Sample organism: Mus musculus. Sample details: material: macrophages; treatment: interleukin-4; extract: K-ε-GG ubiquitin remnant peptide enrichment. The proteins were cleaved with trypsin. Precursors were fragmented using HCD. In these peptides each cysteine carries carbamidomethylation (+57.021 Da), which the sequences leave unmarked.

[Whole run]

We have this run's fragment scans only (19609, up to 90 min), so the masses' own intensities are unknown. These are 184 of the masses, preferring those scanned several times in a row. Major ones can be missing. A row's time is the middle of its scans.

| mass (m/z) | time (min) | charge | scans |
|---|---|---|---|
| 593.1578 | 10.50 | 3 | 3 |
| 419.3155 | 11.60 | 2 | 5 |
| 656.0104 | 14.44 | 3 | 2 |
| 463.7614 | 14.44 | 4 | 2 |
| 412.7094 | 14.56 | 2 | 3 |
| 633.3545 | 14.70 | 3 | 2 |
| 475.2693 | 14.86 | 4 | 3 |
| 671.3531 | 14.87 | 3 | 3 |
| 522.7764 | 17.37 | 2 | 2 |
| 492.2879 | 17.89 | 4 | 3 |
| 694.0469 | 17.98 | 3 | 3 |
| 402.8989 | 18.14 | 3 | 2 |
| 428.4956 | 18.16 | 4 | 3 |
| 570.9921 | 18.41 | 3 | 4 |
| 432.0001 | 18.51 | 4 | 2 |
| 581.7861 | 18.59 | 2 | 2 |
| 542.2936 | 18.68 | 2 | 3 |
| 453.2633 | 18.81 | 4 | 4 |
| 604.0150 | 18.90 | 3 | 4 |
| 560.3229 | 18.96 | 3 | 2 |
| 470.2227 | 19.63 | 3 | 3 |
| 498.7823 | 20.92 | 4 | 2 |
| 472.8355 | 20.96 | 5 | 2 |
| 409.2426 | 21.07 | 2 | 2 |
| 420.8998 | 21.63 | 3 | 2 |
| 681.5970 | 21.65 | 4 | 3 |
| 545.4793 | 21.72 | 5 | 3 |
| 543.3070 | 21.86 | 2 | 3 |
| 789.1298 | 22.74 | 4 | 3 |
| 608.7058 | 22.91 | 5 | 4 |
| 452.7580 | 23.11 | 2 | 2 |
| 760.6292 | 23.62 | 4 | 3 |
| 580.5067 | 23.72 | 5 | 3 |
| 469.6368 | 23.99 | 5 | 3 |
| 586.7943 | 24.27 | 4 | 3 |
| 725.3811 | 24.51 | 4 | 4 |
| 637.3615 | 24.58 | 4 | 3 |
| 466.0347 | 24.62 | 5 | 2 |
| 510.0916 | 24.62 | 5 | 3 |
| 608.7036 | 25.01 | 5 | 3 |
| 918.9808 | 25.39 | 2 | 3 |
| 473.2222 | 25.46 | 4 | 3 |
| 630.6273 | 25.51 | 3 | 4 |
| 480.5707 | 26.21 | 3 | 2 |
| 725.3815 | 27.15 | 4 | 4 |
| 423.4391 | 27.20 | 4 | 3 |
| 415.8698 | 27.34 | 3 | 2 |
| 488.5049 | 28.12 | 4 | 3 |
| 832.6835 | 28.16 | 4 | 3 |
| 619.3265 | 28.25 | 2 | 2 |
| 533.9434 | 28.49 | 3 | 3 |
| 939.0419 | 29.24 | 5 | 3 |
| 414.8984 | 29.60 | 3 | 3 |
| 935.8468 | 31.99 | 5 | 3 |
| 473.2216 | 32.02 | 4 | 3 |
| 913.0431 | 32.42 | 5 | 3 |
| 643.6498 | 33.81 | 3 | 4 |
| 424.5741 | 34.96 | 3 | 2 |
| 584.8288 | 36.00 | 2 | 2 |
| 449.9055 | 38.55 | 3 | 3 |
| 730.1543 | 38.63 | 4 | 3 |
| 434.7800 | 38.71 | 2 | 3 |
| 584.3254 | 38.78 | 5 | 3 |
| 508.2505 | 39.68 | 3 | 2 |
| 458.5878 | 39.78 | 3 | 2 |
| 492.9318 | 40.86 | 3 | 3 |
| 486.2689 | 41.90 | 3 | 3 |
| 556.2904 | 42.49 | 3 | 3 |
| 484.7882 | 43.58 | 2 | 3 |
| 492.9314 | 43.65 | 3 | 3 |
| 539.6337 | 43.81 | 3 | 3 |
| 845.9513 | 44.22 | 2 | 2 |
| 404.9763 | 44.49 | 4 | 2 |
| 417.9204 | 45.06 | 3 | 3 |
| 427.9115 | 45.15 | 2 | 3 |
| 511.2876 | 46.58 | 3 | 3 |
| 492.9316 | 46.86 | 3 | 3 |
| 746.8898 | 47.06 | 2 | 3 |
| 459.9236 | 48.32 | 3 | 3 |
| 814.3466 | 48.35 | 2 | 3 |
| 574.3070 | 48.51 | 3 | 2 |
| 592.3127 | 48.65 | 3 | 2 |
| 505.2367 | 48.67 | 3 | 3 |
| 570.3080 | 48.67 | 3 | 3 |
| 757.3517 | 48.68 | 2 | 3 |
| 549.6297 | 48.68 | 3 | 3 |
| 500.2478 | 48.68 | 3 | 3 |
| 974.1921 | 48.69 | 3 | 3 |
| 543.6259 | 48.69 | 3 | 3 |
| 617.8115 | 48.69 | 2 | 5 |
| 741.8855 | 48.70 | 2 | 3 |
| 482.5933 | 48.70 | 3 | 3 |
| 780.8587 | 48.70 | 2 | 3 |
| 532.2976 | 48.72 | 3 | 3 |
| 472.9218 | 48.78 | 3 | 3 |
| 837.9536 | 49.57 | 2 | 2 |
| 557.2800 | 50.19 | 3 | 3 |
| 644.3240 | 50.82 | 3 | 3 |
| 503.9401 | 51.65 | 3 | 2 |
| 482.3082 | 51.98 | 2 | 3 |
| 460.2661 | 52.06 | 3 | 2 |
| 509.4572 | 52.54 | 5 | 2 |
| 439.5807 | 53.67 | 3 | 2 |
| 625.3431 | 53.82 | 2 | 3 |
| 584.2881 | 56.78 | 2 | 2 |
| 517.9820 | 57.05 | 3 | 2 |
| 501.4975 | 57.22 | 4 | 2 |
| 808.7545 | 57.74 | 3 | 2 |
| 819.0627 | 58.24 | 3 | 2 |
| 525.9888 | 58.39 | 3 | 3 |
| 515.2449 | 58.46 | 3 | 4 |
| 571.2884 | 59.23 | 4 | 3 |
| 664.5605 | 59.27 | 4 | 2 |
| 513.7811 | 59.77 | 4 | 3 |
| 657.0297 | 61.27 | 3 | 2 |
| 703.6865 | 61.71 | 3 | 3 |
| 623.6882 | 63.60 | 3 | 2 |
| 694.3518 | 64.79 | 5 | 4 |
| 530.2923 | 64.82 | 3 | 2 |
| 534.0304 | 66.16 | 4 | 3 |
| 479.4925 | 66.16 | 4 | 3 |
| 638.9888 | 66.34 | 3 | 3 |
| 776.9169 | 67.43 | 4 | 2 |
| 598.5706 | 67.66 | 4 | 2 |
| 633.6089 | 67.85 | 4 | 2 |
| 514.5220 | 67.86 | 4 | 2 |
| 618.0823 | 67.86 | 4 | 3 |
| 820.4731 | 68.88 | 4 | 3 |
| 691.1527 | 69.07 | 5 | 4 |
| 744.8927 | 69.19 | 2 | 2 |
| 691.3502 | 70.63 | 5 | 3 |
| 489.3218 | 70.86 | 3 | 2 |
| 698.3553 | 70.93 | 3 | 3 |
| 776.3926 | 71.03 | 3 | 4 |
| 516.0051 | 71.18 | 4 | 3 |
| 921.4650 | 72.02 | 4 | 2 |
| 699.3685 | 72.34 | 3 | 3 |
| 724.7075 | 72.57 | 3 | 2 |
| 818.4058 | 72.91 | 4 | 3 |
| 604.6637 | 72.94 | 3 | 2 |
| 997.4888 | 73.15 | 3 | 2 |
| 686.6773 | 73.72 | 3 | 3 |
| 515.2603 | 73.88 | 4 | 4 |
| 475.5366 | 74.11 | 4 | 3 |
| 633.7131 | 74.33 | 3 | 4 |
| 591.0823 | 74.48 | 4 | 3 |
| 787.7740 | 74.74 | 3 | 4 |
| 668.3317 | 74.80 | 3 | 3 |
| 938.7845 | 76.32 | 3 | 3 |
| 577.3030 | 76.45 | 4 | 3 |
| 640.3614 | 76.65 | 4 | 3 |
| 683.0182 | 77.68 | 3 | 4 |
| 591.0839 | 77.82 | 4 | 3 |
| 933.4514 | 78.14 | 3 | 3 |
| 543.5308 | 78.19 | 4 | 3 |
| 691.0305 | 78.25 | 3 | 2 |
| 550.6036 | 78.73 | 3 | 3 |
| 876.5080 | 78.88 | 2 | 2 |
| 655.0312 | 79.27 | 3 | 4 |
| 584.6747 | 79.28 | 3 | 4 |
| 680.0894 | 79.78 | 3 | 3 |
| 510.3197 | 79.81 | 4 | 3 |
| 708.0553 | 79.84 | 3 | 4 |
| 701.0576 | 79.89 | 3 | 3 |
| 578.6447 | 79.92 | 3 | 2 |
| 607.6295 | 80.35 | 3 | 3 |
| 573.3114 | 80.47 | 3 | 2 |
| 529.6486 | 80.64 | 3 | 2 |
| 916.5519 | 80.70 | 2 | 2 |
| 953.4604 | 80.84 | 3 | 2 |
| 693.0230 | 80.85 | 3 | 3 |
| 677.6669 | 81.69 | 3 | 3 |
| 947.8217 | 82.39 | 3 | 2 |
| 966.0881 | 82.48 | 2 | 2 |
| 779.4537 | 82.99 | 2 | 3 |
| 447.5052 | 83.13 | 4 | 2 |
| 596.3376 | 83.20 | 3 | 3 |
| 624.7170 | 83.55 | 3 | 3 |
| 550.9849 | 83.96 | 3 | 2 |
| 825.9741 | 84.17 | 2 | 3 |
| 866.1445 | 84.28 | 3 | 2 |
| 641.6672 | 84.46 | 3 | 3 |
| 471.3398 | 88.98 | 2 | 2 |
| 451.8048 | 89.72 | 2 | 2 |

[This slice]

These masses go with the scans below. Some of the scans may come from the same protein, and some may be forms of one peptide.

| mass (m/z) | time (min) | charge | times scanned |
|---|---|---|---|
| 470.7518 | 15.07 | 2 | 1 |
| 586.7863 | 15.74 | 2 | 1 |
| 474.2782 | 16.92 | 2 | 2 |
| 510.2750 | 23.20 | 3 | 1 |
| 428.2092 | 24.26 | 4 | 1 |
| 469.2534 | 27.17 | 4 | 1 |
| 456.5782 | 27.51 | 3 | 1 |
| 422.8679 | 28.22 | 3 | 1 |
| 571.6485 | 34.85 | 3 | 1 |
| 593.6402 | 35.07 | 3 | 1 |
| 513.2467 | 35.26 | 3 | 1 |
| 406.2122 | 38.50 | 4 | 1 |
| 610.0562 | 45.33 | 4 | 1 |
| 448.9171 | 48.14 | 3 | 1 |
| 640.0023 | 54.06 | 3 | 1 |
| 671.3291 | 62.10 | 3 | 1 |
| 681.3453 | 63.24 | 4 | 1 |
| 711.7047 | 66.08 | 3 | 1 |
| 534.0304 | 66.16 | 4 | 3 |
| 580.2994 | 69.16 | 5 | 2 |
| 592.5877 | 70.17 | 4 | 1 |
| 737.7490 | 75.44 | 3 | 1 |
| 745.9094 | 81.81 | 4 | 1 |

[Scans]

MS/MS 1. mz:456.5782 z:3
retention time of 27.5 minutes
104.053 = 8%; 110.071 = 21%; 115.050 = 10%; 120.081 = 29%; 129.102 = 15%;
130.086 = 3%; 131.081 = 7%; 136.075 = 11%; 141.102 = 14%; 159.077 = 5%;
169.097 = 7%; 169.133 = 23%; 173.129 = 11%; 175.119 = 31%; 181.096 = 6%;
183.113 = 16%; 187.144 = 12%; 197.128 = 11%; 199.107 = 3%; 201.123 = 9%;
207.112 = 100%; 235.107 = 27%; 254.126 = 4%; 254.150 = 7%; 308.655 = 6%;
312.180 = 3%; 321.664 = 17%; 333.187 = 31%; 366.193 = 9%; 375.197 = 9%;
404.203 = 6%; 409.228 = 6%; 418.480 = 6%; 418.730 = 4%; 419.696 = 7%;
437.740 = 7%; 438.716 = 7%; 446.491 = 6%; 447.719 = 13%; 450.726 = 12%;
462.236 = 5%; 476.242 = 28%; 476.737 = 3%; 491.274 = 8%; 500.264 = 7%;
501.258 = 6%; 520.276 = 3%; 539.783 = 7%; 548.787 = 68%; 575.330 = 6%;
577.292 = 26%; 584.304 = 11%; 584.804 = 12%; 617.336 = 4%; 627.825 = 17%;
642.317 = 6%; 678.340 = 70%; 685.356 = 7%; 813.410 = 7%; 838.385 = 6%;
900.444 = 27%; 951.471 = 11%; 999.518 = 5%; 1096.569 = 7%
Matched peaks: 175.119 -> y1 +R | 312.180 -> y2 +H | 685.356 -> y4 +K[GG]M | 813.410 -> y5 +Q | 900.444 -> y6 +S | 450.726 -> y6++ | 999.518 -> y7 +V | 500.264 -> y7++ | 1096.569 -> y8 +P | 548.787 -> y8++ | 366.193 -> y8+++ | 584.304 -> y9++ +A | 627.825 -> y10++ +S | 201.123 -> b2 +IS | 539.783 -> y8-H2O++ | 183.113 -> b2-H2O | 254.150 -> b3-H2O | 520.276 -> b9-NH3++ | 173.129 -> a2 | 104.053 -> Imm-M | 110.071 -> Imm-H | 584.804 -> y9++ iso1
Likeliest peptide: ISAPVSQK[GG]MHR (secure)

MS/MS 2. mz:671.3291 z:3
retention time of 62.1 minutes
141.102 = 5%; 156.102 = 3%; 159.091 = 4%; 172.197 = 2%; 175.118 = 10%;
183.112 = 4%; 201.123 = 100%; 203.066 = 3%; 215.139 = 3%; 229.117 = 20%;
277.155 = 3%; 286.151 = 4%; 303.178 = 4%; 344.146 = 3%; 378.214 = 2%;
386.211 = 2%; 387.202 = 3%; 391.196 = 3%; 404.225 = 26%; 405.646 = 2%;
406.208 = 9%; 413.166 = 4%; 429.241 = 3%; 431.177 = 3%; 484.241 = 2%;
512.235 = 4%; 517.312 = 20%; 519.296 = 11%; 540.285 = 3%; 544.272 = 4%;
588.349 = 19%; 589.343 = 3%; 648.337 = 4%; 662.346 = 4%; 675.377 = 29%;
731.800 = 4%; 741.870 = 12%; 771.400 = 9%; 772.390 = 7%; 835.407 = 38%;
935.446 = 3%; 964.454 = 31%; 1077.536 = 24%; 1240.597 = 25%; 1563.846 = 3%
Matched peaks: 175.118 -> y1 +R | 303.178 -> y2 +Q | 404.225 -> y3 +T | 517.312 -> y4 +L | 588.349 -> y5 +A | 675.377 -> y6 +S | 835.407 -> y7 +C | 964.454 -> y8 +E | 1077.536 -> y9 +L | 1240.597 -> y10 +Y | 741.870 -> y11++ +K[GG] | 229.117 -> b2 +DI | 344.146 -> b3 +D | 431.177 -> b4 +S | 772.390 -> b6 +VK[GG] | 935.446 -> b7 +Y | 286.151 -> y2-NH3 | 386.211 -> y3-H2O | 387.202 -> y3-NH3 | 413.166 -> b4-H2O | 512.235 -> b5-H2O | 201.123 -> a2 | 203.066 -> internal-DS | 215.139 -> internal-LT | 277.155 -> internal-YL | 378.214 -> internal-K[GG]Y-CO | 406.208 -> internal-K[GG]Y | 544.272 -> internal-DSVK[GG] | 648.337 -> internal-K[GG]YLE
Likeliest peptide: DIDSVK[GG]YLECSALTQR (secure)

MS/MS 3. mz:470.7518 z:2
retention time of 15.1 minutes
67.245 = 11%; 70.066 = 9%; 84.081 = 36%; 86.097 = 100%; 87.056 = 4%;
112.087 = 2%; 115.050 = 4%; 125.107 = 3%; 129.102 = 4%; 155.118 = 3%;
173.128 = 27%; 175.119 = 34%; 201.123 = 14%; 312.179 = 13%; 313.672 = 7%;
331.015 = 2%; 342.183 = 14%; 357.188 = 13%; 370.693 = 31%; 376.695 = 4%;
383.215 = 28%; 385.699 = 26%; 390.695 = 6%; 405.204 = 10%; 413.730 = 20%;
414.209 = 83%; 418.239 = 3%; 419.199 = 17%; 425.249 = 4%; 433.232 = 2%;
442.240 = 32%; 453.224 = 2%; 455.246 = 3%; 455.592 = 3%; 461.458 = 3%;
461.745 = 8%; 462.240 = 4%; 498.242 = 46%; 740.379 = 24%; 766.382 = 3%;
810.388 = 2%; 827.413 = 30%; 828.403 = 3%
Matched peaks: 175.119 -> y1 +R | 312.179 -> y2 +H | 383.215 -> y3 +A | 498.242 -> y4 +D | 740.379 -> y5 +K[GG] | 370.693 -> y5++ | 827.413 -> y6 +S | 414.209 -> y6++ | 201.123 -> b2 +LS | 766.382 -> b6 | 810.388 -> y6-NH3 | 405.204 -> y6-H2O++ | 425.249 -> b3-H2O | 173.128 -> a2 | 461.745 -> precursor-H2O++ | 462.240 -> precursor-NH3++ | 86.097 -> Imm-L/I | 112.087 -> Imm-R-NH3
Likeliest peptide: LSK[GG]DAHR (secure)

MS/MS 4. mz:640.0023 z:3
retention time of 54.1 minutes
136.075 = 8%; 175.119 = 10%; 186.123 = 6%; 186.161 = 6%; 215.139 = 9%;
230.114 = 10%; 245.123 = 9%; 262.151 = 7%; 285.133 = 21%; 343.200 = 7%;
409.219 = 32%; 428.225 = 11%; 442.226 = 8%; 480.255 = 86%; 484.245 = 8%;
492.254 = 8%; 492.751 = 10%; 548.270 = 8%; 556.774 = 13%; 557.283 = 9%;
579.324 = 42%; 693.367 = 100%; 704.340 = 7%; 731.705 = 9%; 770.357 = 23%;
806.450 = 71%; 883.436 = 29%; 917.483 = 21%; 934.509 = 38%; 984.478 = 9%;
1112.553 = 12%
Matched peaks: 175.119 -> y1 +R | 262.151 -> y2 +S | 409.219 -> y3 +F | 480.255 -> y4 +A | 579.324 -> y5 +V | 693.367 -> y6 +N | 806.450 -> y7 +L | 934.509 -> y8 +Q | 285.133 -> b2 +FH | 770.357 -> b6 | 883.436 -> b7 +L | 442.226 -> b7++ | 492.751 -> b8++ +T | 1112.553 -> b9 +Q | 556.774 -> b9++ | 245.123 -> y2-NH3 | 917.483 -> y8-NH3 | 215.139 -> internal-LT | 230.114 -> internal-TQ
Likeliest peptide: FHK[GG]DGALTQLNVAFSR (secure)

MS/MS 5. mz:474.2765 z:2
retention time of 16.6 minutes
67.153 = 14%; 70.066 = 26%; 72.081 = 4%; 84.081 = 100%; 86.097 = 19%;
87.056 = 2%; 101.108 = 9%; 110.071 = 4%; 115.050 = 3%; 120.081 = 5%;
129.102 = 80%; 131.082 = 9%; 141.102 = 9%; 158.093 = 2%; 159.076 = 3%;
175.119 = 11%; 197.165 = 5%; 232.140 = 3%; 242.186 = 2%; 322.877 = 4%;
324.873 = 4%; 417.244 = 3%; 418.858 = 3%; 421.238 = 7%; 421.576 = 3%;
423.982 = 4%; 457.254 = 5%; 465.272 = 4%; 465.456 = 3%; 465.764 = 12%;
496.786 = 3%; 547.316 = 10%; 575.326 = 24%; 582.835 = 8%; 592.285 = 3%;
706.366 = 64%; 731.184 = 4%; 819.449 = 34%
Matched peaks: 175.119 -> y1 +R | 232.140 -> y2 +G | 575.326 -> y4 +TK[GG] | 706.366 -> y5 +M | 819.449 -> y6 +L | 242.186 -> b2 +KL | 158.093 -> y1-NH3 | 101.108 -> a1 | 465.272 -> precursor-H2O++ | 465.764 -> precursor-NH3++ | 84.081 -> Imm-K-NH3 | 86.097 -> Imm-L/I
Likeliest peptide: KLMTK[GG]GR (secure)

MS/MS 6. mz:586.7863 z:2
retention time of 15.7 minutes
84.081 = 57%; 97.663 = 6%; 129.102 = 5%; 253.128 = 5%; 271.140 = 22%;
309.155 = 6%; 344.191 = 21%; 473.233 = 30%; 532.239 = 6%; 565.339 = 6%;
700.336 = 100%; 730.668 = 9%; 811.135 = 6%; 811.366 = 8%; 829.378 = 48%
Matched peaks: 532.239 -> y5 | 700.336 -> y7 +PA | 829.378 -> y8 +E | 344.191 -> b2 +TK[GG] | 473.233 -> b3 +E | 811.366 -> y8-H2O
Likeliest peptide: TK[GG]EPAGENGR (probable)

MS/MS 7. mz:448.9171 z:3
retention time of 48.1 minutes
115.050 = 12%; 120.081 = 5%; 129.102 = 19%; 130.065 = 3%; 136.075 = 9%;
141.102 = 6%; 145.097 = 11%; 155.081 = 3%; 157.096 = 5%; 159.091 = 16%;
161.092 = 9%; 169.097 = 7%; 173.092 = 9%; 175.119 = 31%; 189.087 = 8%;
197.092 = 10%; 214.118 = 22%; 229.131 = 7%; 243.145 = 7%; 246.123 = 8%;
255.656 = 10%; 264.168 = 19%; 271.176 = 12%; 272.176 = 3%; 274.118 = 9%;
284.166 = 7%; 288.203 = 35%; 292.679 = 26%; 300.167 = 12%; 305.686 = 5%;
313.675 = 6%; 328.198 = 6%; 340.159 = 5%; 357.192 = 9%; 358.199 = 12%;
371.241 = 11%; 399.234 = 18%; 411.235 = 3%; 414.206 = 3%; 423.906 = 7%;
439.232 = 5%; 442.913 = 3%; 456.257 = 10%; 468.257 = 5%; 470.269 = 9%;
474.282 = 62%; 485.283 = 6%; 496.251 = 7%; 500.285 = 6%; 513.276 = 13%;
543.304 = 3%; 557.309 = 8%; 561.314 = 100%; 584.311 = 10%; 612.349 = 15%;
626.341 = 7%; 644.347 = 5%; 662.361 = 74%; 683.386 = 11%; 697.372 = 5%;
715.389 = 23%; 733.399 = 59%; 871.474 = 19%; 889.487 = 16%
Matched peaks: 175.119 -> y1 +R | 288.203 -> y2 +L | 474.282 -> y3 +W | 561.314 -> y4 +S | 662.361 -> y5 +T | 733.399 -> y6 +A | 889.487 -> y8 +GV | 214.118 -> b2 +VN | 456.257 -> b3 +K[GG] | 513.276 -> b4 +G | 612.349 -> b5 +V | 683.386 -> b6 +A | 271.176 -> y2-NH3 | 229.131 -> y3-NH3++ | 543.304 -> y4-H2O | 644.347 -> y5-H2O | 715.389 -> y6-H2O | 358.199 -> y6-H2O++ | 557.309 -> y9-H2O++ | 197.092 -> b2-NH3 | 439.232 -> b3-NH3 | 496.251 -> b4-NH3 | 485.283 -> a4 | 442.913 -> precursor-H2O+++ | 129.102 -> internal-GV-CO | 145.097 -> internal-AT-CO | 155.081 -> internal-AT-H2O | 157.096 -> internal-GV | 161.092 -> internal-TS-CO | 173.092 -> internal-AT | 189.087 -> internal-TS | 246.123 -> internal-SW-CO | 274.118 -> internal-SW | 300.167 -> internal-K[GG]G | 399.234 -> internal-K[GG]GV | 414.206 -> internal-NK[GG]G | 470.269 -> internal-K[GG]GVA | 159.091 -> Imm-W
Likeliest peptide: VNK[GG]GVATSWLR (secure)

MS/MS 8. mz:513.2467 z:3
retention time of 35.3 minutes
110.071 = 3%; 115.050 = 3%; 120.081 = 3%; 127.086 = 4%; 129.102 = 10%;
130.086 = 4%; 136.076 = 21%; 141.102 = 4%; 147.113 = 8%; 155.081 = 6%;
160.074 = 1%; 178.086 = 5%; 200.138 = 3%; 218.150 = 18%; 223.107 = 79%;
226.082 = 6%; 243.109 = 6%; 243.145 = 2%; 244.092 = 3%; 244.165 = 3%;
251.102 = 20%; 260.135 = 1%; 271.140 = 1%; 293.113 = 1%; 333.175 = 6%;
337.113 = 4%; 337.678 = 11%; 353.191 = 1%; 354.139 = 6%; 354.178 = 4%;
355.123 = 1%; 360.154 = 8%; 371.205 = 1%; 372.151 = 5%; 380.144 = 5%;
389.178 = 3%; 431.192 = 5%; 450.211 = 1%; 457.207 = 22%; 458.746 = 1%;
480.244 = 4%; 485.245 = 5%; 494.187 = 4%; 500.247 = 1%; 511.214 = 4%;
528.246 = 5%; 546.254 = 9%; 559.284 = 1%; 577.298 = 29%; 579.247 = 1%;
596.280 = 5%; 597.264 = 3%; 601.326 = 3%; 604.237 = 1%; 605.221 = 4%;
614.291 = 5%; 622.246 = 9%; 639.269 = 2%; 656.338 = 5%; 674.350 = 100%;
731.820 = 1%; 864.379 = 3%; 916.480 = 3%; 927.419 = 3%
Matched peaks: 147.113 -> y1 +K | 218.150 -> y2 +A | 333.175 -> y3 +D | 480.244 -> y4 +F | 577.298 -> y5 +P | 674.350 -> y6 +P | 337.678 -> y6++ | 916.480 -> y7 +K[GG] | 458.746 -> y7++ | 251.102 -> b2 +SY | 380.144 -> b3 +E | 494.187 -> b4 +N | 622.246 -> b5 +Q | 864.379 -> b6 +K[GG] | 129.102 -> y1-H2O | 130.086 -> y1-NH3 | 200.138 -> y2-H2O | 559.284 -> y5-H2O | 656.338 -> y6-H2O | 604.237 -> b5-H2O | 605.221 -> b5-NH3 | 223.107 -> a2 | 226.082 -> internal-EN-H2O | 243.109 -> internal-NQ | 244.092 -> internal-EN | 293.113 -> internal-YE | 354.139 -> internal-ENQ-H2O | 360.154 -> internal-PFD | 371.205 -> internal-QK[GG] | 372.151 -> internal-ENQ | 431.192 -> internal-PFDA | 457.207 -> internal-PPFD | 485.245 -> internal-NQK[GG] | 528.246 -> internal-PPFDA | 614.291 -> internal-ENQK[GG] | 120.081 -> Imm-F | 136.076 -> Imm-Y
Likeliest peptide: SYENQK[GG]PPFDAK (secure)

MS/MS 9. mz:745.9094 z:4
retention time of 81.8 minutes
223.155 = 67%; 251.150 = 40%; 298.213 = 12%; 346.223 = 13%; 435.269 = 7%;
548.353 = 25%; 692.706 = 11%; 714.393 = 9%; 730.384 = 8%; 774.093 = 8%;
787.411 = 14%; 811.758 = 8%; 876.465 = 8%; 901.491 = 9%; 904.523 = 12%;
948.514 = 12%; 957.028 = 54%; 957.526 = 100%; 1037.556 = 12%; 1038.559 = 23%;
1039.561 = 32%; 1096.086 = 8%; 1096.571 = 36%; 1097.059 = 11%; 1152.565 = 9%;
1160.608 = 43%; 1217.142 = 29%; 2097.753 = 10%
Matched peaks: 787.411 -> y6 | 1037.556 -> y8 +HL | 1152.565 -> y9 +D | 730.384 -> y12++ +PPI | 957.028 -> y16++ | 1038.559 -> y17++ +Y | 692.706 -> y17+++ | 1096.086 -> y18++ +D | 251.150 -> b2 +HI | 435.269 -> b4 +LA | 548.353 -> b5 +I | 904.523 -> b8 +LQD | 948.514 -> y16-NH3++ | 346.223 -> b3-H2O | 223.155 -> a2 | 298.213 -> internal-ILA | 957.526 -> y16++ iso1
Likeliest peptide: HILAILQDYPSLRPPIDHLCELLPR picked at isotope +1 (favoured) / HILAILQ[Deamidated]DYPSLRPPIDHLCELLPR (outside chance)
A deamidated peptide is hard to tell from a heavier isotope of the unmodified one.

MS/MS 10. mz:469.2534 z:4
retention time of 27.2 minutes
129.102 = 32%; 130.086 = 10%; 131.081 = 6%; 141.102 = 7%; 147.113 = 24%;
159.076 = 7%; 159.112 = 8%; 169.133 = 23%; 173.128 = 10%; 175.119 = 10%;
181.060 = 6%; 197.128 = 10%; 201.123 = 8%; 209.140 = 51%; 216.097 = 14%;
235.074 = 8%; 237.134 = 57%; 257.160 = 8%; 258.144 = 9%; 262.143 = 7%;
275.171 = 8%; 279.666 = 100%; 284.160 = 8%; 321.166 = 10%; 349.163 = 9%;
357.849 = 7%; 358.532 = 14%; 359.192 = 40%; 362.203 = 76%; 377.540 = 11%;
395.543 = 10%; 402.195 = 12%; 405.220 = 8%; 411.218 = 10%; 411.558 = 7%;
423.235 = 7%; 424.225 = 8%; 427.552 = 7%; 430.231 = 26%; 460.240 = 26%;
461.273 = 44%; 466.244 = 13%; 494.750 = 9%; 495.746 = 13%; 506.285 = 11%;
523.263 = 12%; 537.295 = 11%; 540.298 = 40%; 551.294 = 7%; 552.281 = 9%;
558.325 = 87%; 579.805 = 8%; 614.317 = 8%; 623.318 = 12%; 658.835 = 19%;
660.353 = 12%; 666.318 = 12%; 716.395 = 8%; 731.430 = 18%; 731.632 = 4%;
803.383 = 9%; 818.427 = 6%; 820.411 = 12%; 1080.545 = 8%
Matched peaks: 147.113 -> y1 +K | 275.171 -> y2 +Q | 362.203 -> y3 +S | 461.273 -> y4 +V | 558.325 -> y5 +P | 279.666 -> y5++ | 716.395 -> y7 +SA | 237.134 -> b2 +HV | 423.235 -> b4 +SV | 552.281 -> b5 +E | 666.318 -> b6 +N | 803.383 -> b7 +H | 402.195 -> b7++ | 523.263 -> b8++ +K[GG] | 579.805 -> b9++ +I | 623.318 -> b10++ +S | 658.835 -> b11++ +A | 129.102 -> y1-H2O | 130.086 -> y1-NH3 | 257.160 -> y2-H2O | 258.144 -> y2-NH3 | 405.220 -> b4-H2O | 614.317 -> b10-H2O++ | 209.140 -> a2 | 131.081 -> internal-SA-CO | 159.076 -> internal-SA | 169.133 -> internal-PV-CO | 173.128 -> internal-IS-CO | 197.128 -> internal-PV | 201.123 -> internal-IS | 216.097 -> internal-SQ | 284.160 -> internal-PVS
Likeliest peptide: HVSVENHK[GG]ISAPVSQK (secure)

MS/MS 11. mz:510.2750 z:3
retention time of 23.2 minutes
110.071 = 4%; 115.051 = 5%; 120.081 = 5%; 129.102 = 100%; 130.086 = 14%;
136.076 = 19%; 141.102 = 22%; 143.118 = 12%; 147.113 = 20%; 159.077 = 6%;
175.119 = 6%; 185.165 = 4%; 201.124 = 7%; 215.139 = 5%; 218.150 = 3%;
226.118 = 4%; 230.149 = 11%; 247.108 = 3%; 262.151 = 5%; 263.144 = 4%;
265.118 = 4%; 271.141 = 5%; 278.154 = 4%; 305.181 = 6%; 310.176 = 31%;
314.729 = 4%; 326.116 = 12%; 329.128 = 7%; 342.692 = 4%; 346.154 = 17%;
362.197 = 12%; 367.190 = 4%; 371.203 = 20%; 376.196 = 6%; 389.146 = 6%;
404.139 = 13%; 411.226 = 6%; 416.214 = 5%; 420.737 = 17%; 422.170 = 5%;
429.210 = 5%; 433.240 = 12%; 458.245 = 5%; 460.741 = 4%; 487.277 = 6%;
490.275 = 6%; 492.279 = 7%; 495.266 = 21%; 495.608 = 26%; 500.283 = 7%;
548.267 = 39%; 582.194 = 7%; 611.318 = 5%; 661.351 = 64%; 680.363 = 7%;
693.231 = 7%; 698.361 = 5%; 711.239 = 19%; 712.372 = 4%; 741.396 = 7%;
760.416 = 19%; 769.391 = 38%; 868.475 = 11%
Matched peaks: 147.113 -> y1 +K | 218.150 -> y2 +A | 305.181 -> y3 +S | 433.240 -> y4 +Q | 548.267 -> y5 +D | 661.351 -> y6 +L | 760.416 -> y7 +V | 611.318 -> b4 | 698.361 -> b5 +S | 769.391 -> b6 +A | 129.102 -> y1-H2O | 130.086 -> y1-NH3 | 201.124 -> y2-NH3 | 416.214 -> y4-NH3 | 376.196 -> b6-H2O++ | 741.396 -> a6
Likeliest peptide: RPK[GG]DSAVLDQSAK (secure)

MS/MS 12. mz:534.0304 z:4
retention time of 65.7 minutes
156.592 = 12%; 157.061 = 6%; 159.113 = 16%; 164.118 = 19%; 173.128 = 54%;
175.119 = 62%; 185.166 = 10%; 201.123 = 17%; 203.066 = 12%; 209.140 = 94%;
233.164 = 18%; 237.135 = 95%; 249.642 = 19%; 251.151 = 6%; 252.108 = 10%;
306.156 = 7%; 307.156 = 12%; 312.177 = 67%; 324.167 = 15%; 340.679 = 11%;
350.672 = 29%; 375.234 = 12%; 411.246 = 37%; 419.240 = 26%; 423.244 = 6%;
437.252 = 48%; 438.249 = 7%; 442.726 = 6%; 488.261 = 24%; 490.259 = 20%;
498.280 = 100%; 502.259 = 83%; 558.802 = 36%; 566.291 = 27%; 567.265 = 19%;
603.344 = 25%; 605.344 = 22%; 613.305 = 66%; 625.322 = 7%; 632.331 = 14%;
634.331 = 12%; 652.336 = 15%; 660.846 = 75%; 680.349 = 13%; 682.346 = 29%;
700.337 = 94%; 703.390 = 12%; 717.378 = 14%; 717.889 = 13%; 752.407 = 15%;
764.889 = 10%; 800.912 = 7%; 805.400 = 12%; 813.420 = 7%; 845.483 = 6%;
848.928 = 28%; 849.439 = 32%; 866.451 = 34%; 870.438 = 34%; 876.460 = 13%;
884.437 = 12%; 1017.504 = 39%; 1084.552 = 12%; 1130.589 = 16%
Matched peaks: 175.119 -> y1 +R | 312.177 -> y2 +H | 156.592 -> y2++ | 411.246 -> y3 +V | 498.280 -> y4 +S | 249.642 -> y4++ | 613.305 -> y5 +D | 307.156 -> y5++ | 700.337 -> y6 +S | 350.672 -> y6++ | 813.420 -> y7 +L | 870.438 -> y8 +G | 1017.504 -> y9 +F | 1130.589 -> y10 +L | 634.331 -> y11++ +H | 764.889 -> y13++ +FN | 848.928 -> y15++ +PA | 566.291 -> y15+++ | 237.135 -> b2 +HV | 324.167 -> b3 +S | 437.252 -> b4 +L | 605.344 -> b6 +PA | 752.407 -> b7 +F | 866.451 -> b8 +N | 502.259 -> b9++ +H | 558.802 -> b10++ +L | 632.331 -> b11++ +F | 660.846 -> b12++ +G | 625.322 -> y11-H2O++ | 682.346 -> y12-H2O++ | 306.156 -> b3-H2O | 419.240 -> b4-H2O | 652.336 -> b12-NH3++ | 209.140 -> a2 | 173.128 -> internal-SL-CO | 201.123 -> internal-SL | 203.066 -> internal-SD | 251.151 -> internal-HL | 252.108 -> internal-NH | 567.265 -> internal-PAFNH | 680.349 -> internal-PAFNHL
Likeliest peptide: HVSLPAFNHLFGLSDSVHR (secure)

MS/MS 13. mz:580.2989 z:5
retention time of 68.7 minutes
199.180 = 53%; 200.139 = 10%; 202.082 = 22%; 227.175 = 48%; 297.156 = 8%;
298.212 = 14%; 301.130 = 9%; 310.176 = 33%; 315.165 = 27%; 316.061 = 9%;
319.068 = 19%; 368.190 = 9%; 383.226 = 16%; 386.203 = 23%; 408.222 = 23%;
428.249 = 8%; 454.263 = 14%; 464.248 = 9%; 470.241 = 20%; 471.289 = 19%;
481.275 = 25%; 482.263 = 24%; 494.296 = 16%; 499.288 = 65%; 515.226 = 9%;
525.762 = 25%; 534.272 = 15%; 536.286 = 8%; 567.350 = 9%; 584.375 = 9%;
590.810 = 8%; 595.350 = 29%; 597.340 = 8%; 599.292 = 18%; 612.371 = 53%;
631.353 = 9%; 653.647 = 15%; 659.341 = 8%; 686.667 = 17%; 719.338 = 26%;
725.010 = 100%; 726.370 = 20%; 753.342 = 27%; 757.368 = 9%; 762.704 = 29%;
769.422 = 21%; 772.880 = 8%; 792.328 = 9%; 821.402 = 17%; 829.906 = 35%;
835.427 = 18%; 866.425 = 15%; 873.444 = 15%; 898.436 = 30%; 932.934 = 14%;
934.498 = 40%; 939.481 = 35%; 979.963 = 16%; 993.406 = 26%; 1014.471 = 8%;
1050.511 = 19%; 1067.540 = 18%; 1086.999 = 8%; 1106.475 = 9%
Matched peaks: none
Likeliest peptide: no peptide assigned

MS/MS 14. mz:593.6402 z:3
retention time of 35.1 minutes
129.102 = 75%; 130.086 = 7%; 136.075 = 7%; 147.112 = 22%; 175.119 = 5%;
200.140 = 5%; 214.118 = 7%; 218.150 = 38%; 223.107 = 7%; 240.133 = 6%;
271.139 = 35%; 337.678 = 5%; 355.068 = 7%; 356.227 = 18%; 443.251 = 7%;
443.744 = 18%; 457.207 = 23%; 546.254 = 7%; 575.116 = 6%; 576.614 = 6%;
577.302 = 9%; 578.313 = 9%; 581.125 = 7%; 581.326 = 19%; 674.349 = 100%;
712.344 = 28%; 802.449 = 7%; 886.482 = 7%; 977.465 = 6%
Compared with scan 8, the neutral mass is about 241.18 Da heavier. The peaks in common include that scan's y1, y2, y5, y6 and y6++.
Matched peaks: 147.112 -> y1 +K | 218.150 -> y2 +A | 577.302 -> y5 +PFD | 674.349 -> y6 +P | 337.678 -> y6++ | 802.449 -> y7 +K | 712.344 -> y12++ | 356.227 -> b2 +LK[GG] | 977.465 -> b7 | 129.102 -> y1-H2O | 130.086 -> y1-NH3 | 200.140 -> y2-H2O | 457.207 -> internal-PPFD | 136.075 -> Imm-Y
Likeliest peptide: LK[GG]SYENQKPPFDAK (probable)

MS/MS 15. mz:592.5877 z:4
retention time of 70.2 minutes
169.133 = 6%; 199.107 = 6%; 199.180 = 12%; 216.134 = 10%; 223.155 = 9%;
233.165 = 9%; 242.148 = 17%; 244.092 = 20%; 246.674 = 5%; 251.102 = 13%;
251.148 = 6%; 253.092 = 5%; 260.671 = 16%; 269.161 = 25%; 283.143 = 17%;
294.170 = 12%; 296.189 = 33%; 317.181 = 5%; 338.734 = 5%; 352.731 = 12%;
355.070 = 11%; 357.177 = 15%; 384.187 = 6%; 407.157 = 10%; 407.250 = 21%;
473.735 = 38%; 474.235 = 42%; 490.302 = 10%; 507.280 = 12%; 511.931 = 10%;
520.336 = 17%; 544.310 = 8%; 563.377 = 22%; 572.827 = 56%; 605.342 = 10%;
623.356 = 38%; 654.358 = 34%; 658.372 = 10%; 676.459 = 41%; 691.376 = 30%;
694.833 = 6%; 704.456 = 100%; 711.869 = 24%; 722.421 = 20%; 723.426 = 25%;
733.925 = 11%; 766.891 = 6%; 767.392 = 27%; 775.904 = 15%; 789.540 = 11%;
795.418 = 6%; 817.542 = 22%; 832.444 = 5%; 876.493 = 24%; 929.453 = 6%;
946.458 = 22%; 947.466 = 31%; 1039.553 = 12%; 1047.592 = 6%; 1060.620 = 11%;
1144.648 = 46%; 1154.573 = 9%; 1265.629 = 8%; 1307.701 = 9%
Matched peaks: 269.161 -> y2 +HL | 384.187 -> y3 +D | 691.376 -> y6 +PPI | 1047.592 -> y9 +SLR | 1144.648 -> y10 +P | 572.827 -> y10++ | 1307.701 -> y11 +Y | 654.358 -> y11++ | 711.869 -> y12++ +D | 775.904 -> y13++ +Q | 832.444 -> y14++ +L | 294.170 -> b2 +RH | 407.250 -> b3 +I | 520.336 -> b4 +L | 260.671 -> b4++ | 296.189 -> b5++ +A | 704.456 -> b6 +I | 352.731 -> b6++ | 817.542 -> b7 +L | 1060.620 -> b9 +QD | 251.148 -> y2-H2O | 766.891 -> y13-H2O++ | 767.392 -> y13-NH3++ | 676.459 -> a6 | 789.540 -> a7 | 242.148 -> internal-LQ | 244.092 -> internal-QD | 253.092 -> internal-DH | 357.177 -> internal-LQD | 407.157 -> internal-QDY
Likeliest peptide: RHILAILQDYPSLRPPIDHL (secure)

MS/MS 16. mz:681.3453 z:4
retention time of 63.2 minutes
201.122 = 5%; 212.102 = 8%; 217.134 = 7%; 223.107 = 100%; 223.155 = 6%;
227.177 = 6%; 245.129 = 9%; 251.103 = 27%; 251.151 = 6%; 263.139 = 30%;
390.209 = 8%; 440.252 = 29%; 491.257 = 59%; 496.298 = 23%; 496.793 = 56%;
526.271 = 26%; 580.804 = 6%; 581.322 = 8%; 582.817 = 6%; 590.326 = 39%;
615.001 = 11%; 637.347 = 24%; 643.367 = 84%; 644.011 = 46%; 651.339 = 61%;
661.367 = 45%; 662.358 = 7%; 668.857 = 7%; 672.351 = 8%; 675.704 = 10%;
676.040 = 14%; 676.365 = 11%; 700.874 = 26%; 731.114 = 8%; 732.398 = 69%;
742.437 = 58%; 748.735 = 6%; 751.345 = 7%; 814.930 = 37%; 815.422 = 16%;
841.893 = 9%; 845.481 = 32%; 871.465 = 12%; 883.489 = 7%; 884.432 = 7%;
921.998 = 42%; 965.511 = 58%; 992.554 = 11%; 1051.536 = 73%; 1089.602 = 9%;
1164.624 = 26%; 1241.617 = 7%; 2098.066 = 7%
Matched peaks: 390.209 -> y3 +TNR | 491.257 -> y4 +T | 590.326 -> y5 +V | 661.367 -> y6 +A | 732.398 -> y7 +A | 845.481 -> y8 +L | 992.554 -> y9 +F | 1089.602 -> y10 +P | 251.103 -> b2 +SY | 223.107 -> a2
Likeliest peptide: SYENQKPPFDAK[GG]NPFLAAVTTNR (favoured) / SYENQK[GG]PPFDAKNPFLAAVTTNR (outside chance)
Positional isomers that this scan does not fully resolve.

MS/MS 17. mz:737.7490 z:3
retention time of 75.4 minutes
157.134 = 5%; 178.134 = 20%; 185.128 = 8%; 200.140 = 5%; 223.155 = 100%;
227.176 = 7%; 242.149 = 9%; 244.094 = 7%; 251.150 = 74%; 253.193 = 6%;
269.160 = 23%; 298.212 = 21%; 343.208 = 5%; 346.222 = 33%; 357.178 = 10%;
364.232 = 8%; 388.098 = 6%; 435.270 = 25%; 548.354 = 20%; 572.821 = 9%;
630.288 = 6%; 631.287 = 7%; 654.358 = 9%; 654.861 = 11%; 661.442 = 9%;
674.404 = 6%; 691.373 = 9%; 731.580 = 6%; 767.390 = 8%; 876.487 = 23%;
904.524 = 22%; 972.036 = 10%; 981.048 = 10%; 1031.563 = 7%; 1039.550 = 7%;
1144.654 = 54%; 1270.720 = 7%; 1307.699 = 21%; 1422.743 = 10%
Relative to scan 15, the neutral mass is about 156.10 Da lighter. The peaks in common include scan 15's y2, y6, y10, y10++, y11 and y11++. Moved by the same mass: scan 15's b3 to 251.150 (b2 here), b4 to 364.232 (b3 here), b6 to 548.354 (b5 here), b7 to 661.442 (b6 here), b9 to 904.524 (b8 here).
Matched peaks: 269.160 -> y2 +HL | 691.373 -> y6 | 1144.654 -> y10 | 572.821 -> y10++ | 1307.699 -> y11 +Y | 654.358 -> y11++ | 1422.743 -> y12 +D | 981.048 -> y17++ | 251.150 -> b2 +HI | 364.232 -> b3 +L | 435.270 -> b4 +A | 548.354 -> b5 +I | 661.442 -> b6 +L | 904.524 -> b8 +QD | 972.036 -> b17++ | 767.390 -> y13-NH3++ | 346.222 -> b3-H2O | 1031.563 -> b18-H2O++ | 223.155 -> a2 | 157.134 -> internal-LA-CO | 185.128 -> internal-LA | 227.176 -> internal-IL | 242.149 -> internal-LQ | 244.094 -> internal-QD | 298.212 -> internal-ILA | 357.178 -> internal-LQD | 654.861 -> y11++ iso1
Likeliest peptide: HILAILQDYPSLRPPIDHL (secure)

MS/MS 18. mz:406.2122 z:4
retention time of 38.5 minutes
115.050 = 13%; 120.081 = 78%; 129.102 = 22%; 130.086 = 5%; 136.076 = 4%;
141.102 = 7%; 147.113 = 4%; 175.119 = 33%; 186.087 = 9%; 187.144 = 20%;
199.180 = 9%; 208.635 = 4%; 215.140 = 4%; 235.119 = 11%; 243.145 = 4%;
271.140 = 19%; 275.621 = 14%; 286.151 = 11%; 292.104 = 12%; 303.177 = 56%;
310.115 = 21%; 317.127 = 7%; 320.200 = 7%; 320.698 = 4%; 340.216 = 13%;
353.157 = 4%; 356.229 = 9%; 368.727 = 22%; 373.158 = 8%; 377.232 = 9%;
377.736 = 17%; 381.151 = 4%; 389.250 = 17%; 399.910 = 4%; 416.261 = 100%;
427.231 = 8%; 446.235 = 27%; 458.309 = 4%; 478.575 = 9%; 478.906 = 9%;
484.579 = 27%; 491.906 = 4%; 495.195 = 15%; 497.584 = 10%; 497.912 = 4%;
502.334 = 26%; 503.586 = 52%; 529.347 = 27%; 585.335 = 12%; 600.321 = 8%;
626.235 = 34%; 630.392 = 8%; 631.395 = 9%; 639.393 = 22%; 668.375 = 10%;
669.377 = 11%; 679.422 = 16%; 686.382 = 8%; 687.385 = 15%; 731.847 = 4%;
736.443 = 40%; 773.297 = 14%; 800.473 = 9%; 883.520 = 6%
Matched peaks: 147.113 -> y1 +K | 389.250 -> y2 +K[GG] | 502.334 -> y3 +L | 639.393 -> y4 +H | 320.200 -> y4++ | 736.443 -> y5 +P | 368.727 -> y5++ | 883.520 -> y6 +F | 600.321 -> y9++ +ANM | 446.235 -> y10+++ +H | 484.579 -> y11+++ +D | 503.586 -> y12+++ +G | 129.102 -> y1-H2O | 130.086 -> y1-NH3 | 310.115 -> internal-GDH | 317.127 -> internal-ANM | 381.151 -> internal-GDHA | 120.081 -> Imm-F
Likeliest peptide: IGDHANMFPHLK[GG]K (secure)

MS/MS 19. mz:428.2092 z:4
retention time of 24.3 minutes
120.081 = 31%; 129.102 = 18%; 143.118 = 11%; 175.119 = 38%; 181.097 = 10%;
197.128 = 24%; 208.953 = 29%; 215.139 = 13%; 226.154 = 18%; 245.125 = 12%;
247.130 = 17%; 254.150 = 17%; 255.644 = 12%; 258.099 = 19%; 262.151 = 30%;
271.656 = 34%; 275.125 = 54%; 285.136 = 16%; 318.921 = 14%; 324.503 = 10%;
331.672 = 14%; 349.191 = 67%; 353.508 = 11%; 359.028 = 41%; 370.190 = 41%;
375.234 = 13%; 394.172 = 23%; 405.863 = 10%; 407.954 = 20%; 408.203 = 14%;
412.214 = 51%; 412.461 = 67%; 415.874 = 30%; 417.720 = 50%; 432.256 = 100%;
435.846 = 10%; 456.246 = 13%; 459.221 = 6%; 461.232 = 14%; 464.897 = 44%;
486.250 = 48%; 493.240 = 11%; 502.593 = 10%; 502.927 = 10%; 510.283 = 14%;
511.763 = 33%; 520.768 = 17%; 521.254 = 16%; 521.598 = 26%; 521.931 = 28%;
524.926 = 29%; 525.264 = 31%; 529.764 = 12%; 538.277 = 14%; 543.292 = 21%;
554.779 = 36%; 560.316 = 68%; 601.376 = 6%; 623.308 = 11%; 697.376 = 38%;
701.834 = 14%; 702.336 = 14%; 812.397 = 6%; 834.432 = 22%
Matched peaks: 175.119 -> y1 +R | 262.151 -> y2 +S | 375.234 -> y3 +L | 432.256 -> y4 +G | 560.316 -> y5 +Q | 697.376 -> y6 +H | 349.191 -> y6++ | 834.432 -> y7 +H | 417.720 -> y7++ | 486.250 -> y8++ +H | 324.503 -> y8+++ | 554.779 -> y9++ +H | 370.190 -> y9+++ | 623.308 -> y10++ +H | 415.874 -> y10+++ | 464.897 -> y11+++ +F | 502.593 -> y12+++ +L | 521.598 -> y13+++ +G | 245.125 -> y2-NH3 | 543.292 -> y5-NH3 | 271.656 -> y5-H2O++ | 254.150 -> b3-CH4SO | 538.277 -> b5-CH4SO | 812.397 -> b7-CH4SO | 412.214 -> precursor-CH4SO++++ | 247.130 -> internal-HH-CO | 275.125 -> internal-HH | 285.136 -> internal-FH | 120.081 -> Imm-F | 412.461 -> precursor-CH4SO++++ iso1 | 502.927 -> y12+++ iso1 | 521.931 -> y13+++ iso1
Likeliest peptide: M[Oxidation]GLFHHHHHQGLSR (secure)

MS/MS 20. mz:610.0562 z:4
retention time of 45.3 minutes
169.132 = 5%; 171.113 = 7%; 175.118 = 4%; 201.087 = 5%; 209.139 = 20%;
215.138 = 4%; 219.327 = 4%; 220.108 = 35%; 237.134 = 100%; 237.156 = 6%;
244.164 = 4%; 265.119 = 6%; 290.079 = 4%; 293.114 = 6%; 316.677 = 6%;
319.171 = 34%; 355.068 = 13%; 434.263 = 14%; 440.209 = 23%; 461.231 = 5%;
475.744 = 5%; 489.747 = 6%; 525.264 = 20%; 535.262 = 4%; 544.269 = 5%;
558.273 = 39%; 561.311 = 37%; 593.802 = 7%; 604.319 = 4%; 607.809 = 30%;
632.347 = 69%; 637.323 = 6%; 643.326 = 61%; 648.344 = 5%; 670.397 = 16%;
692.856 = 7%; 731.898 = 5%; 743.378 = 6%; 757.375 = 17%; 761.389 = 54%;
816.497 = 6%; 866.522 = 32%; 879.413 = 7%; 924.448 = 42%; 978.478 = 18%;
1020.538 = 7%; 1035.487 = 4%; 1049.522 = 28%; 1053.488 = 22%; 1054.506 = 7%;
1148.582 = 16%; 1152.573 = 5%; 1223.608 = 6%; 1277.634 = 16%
Matched peaks: 175.118 -> y1 +R | 319.171 -> y3 +SG | 561.311 -> y4 +K[GG] | 632.347 -> y5 +A | 316.677 -> y5++ | 761.389 -> y6 +E | 924.448 -> y7 +Y | 1053.488 -> y8 +E | 1152.573 -> y9 +V | 1223.608 -> y10 +A | 237.134 -> b2 +VH | 535.262 -> b5 +PNS | 558.273 -> b10++ | 607.809 -> b11++ +V | 643.326 -> b12++ +A | 692.856 -> b13++ +V | 757.375 -> b14++ +E | 743.378 -> y6-H2O | 1035.487 -> y8-H2O | 209.139 -> a2 | 171.113 -> internal-AV | 201.087 -> internal-EA | 265.119 -> internal-EY-CO | 293.114 -> internal-EY | 648.344 -> internal-PNSVHI
Likeliest peptide: VHPNSVHICAVAVEYEAK[GG]SGR (secure)

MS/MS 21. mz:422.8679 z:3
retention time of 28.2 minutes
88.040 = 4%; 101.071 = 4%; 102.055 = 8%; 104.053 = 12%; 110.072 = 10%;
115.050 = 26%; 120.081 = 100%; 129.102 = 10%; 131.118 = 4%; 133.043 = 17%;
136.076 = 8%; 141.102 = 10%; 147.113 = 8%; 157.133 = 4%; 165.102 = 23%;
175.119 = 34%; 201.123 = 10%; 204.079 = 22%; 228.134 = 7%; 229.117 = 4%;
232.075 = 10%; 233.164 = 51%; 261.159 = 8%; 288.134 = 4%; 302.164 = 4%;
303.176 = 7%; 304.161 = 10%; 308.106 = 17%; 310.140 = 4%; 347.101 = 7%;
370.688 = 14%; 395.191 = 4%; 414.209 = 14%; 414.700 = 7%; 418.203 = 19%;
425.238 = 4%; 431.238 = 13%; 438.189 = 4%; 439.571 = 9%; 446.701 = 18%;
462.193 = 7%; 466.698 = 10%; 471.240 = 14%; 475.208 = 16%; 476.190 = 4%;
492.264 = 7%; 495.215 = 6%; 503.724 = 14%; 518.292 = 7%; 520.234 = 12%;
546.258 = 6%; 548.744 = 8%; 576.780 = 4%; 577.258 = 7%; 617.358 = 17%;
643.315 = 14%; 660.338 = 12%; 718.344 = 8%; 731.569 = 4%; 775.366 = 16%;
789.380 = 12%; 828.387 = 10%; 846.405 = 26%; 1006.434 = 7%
Matched peaks: 175.119 -> y1 +R | 304.161 -> y2 +E | 418.203 -> y3 +N | 660.338 -> y4 +K[GG] | 775.366 -> y5 +D | 846.405 -> y6 +A | 1006.434 -> y7 +C | 503.724 -> y7++ | 577.258 -> y8++ +F | 261.159 -> b2 +LF | 643.315 -> y4-NH3 | 828.387 -> y6-H2O | 414.700 -> y6-H2O++ | 233.164 -> a2 | 204.079 -> internal-CA-CO | 232.075 -> internal-CA | 308.106 -> internal-FC | 347.101 -> internal-CAD | 88.040 -> Imm-D | 102.055 -> Imm-E | 120.081 -> Imm-F | 133.043 -> Imm-C(cam)
Likeliest peptide: LFCADK[GG]NER (secure)

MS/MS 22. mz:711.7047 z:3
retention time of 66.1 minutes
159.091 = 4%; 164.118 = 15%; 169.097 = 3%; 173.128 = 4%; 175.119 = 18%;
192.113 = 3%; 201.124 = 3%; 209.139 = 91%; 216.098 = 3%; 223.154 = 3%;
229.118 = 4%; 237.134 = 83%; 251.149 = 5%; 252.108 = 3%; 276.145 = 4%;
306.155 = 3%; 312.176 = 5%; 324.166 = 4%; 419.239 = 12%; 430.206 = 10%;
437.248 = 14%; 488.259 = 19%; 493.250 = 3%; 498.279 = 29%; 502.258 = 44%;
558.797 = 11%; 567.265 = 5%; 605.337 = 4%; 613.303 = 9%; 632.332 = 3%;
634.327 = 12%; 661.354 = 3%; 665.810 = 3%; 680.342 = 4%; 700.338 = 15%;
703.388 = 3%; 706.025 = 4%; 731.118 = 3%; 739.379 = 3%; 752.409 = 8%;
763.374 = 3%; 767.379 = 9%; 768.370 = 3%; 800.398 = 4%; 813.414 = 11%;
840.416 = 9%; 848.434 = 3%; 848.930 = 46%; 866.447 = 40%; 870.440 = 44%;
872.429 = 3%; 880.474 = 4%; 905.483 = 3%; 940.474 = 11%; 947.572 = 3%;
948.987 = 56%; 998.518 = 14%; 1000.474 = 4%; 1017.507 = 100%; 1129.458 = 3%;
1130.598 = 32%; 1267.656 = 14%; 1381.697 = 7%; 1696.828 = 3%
Same neutral mass as scan 12, at another charge and at about the same time. Recurring here: scan 12's y5, y6, y7, y8, y9, y10, y11++ and y15++.
Matched peaks: 175.119 -> y1 +R | 312.176 -> y2 +H | 498.279 -> y4 +SV | 613.303 -> y5 +D | 700.338 -> y6 +S | 813.414 -> y7 +L | 870.440 -> y8 +G | 1017.507 -> y9 +F | 1130.598 -> y10 +L | 1267.656 -> y11 +H | 634.327 -> y11++ | 1381.697 -> y12 +N | 800.398 -> y14++ +AF | 1696.828 -> y15 +P | 848.930 -> y15++ | 905.483 -> y16++ +L | 948.987 -> y17++ +S | 998.518 -> y18++ +V | 237.134 -> b2 +HV | 324.166 -> b3 +S | 437.248 -> b4 +L | 605.337 -> b6 +PA | 752.409 -> b7 +F | 866.447 -> b8 +N | 502.258 -> b9++ +H | 558.797 -> b10++ +L | 632.332 -> b11++ +F | 1000.474 -> y9-NH3 | 840.416 -> y15-NH3++ | 940.474 -> y17-NH3++ | 306.155 -> b3-H2O | 419.239 -> b4-H2O | 848.434 -> b8-H2O | 493.250 -> b9-H2O++ | 209.139 -> a2 | 706.025 -> precursor-NH3+++ | 169.097 -> internal-PA | 173.128 -> internal-SL-CO | 201.124 -> internal-SL | 223.154 -> internal-HL-CO | 251.149 -> internal-HL | 252.108 -> internal-NH | 430.206 -> internal-PAFN | 567.265 -> internal-PAFNH
Likeliest peptide: HVSLPAFNHLFGLSDSVHR (secure)

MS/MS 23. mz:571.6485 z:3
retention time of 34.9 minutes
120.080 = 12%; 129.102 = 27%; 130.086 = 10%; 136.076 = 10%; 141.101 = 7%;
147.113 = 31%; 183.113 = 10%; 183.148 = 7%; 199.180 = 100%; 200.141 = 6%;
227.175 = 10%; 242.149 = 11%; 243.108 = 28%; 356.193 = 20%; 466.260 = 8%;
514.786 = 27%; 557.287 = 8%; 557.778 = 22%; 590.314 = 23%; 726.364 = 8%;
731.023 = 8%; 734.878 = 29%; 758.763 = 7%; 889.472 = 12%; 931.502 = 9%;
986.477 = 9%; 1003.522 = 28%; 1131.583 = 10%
Matched peaks: 147.113 -> y1 +K | 590.314 -> y5 | 889.472 -> y7 +GK[GG] | 1003.522 -> y8 +N | 1131.583 -> y9 +Q | 227.175 -> b2 +LI | 129.102 -> y1-H2O | 130.086 -> y1-NH3 | 557.287 -> y9-H2O++ | 557.778 -> y9-NH3++ | 734.878 -> y12-H2O++ | 199.180 -> a2 | 242.149 -> internal-IQ | 243.108 -> internal-QN | 356.193 -> internal-IQN
Likeliest peptide: LIQNIQNGK[GG]ENSIK (probable)

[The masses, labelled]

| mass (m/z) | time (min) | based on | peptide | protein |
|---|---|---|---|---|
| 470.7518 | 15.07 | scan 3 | LSK[GG]DAHR | Por |
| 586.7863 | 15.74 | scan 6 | TK[GG]EPAGENGR | Por |
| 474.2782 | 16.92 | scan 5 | KLMTK[GG]GR | Por |
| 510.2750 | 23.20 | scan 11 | RPK[GG]DSAVLDQSAK | Rab11fip5 |
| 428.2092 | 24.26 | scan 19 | M[Oxidation]GLFHHHHHQGLSR | Rab11fip5 |
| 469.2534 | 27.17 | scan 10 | HVSVENHK[GG]ISAPVSQK | Mdfic |
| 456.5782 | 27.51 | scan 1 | ISAPVSQK[GG]MHR | Mdfic |
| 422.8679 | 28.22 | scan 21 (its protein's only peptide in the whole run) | LFCADK[GG]NER | Ago1 (rests on one peptide) |
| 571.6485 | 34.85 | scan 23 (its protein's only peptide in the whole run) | LIQNIQNGK[GG]ENSIK | Msto1 (rests on one peptide) |
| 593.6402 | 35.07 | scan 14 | LK[GG]SYENQKPPFDAK | Por |
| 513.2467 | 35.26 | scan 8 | SYENQK[GG]PPFDAK | Por |
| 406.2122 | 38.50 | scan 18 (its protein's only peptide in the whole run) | IGDHANMFPHLK[GG]K | Ogt (rests on one peptide) |
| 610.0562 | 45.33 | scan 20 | VHPNSVHICAVAVEYEAK[GG]SGR | Por |
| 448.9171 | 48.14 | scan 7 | VNK[GG]GVATSWLR | Por |
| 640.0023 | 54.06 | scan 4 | FHK[GG]DGALTQLNVAFSR | Por |
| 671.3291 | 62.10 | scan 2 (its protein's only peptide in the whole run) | DIDSVK[GG]YLECSALTQR | Rac2 (rests on one peptide) |
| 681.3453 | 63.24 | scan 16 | SYENQKPPFDAK[GG]NPFLAAVTTNR (site uncertain) | Por |
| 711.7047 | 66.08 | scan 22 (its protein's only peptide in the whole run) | HVSLPAFNHLFGLSDSVHR | Ppm1f (rests on one peptide) |
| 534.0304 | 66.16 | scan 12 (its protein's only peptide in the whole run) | HVSLPAFNHLFGLSDSVHR | Ppm1f (rests on one peptide) |
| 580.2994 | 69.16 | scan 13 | unlabelled | - |
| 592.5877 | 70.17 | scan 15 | RHILAILQDYPSLRPPIDHL | Por |
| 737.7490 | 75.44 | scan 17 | HILAILQDYPSLRPPIDHL | Por |
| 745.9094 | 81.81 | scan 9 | HILAILQDYPSLRPPIDHLCELLPR picked at isotope +1 (uncertain) | Por |

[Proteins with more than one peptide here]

- Scans 1 and 10: 2 peptides of MyoD family inhibitor domain-containing protein (Mdfic, Q8BX65). These scans cover residues 116-134 of its 247 residues.
- Scans 3, 4, 5, 6, 7, 8, 9, 14, 15, 16, 17 and 20: 12 peptides of NADPH--cytochrome P450 reductase (Por, P37040). These scans cover residues 98-104, 266-290, 425-450, 464-505, 582-597 and 665-671 of its 678 residues.
- Scans 11 and 19: 2 peptides of Rab11 family-interacting protein 5 (Rab11fip5, Q8R361). These scans cover residues 453-466 and 576-588 of its 645 residues.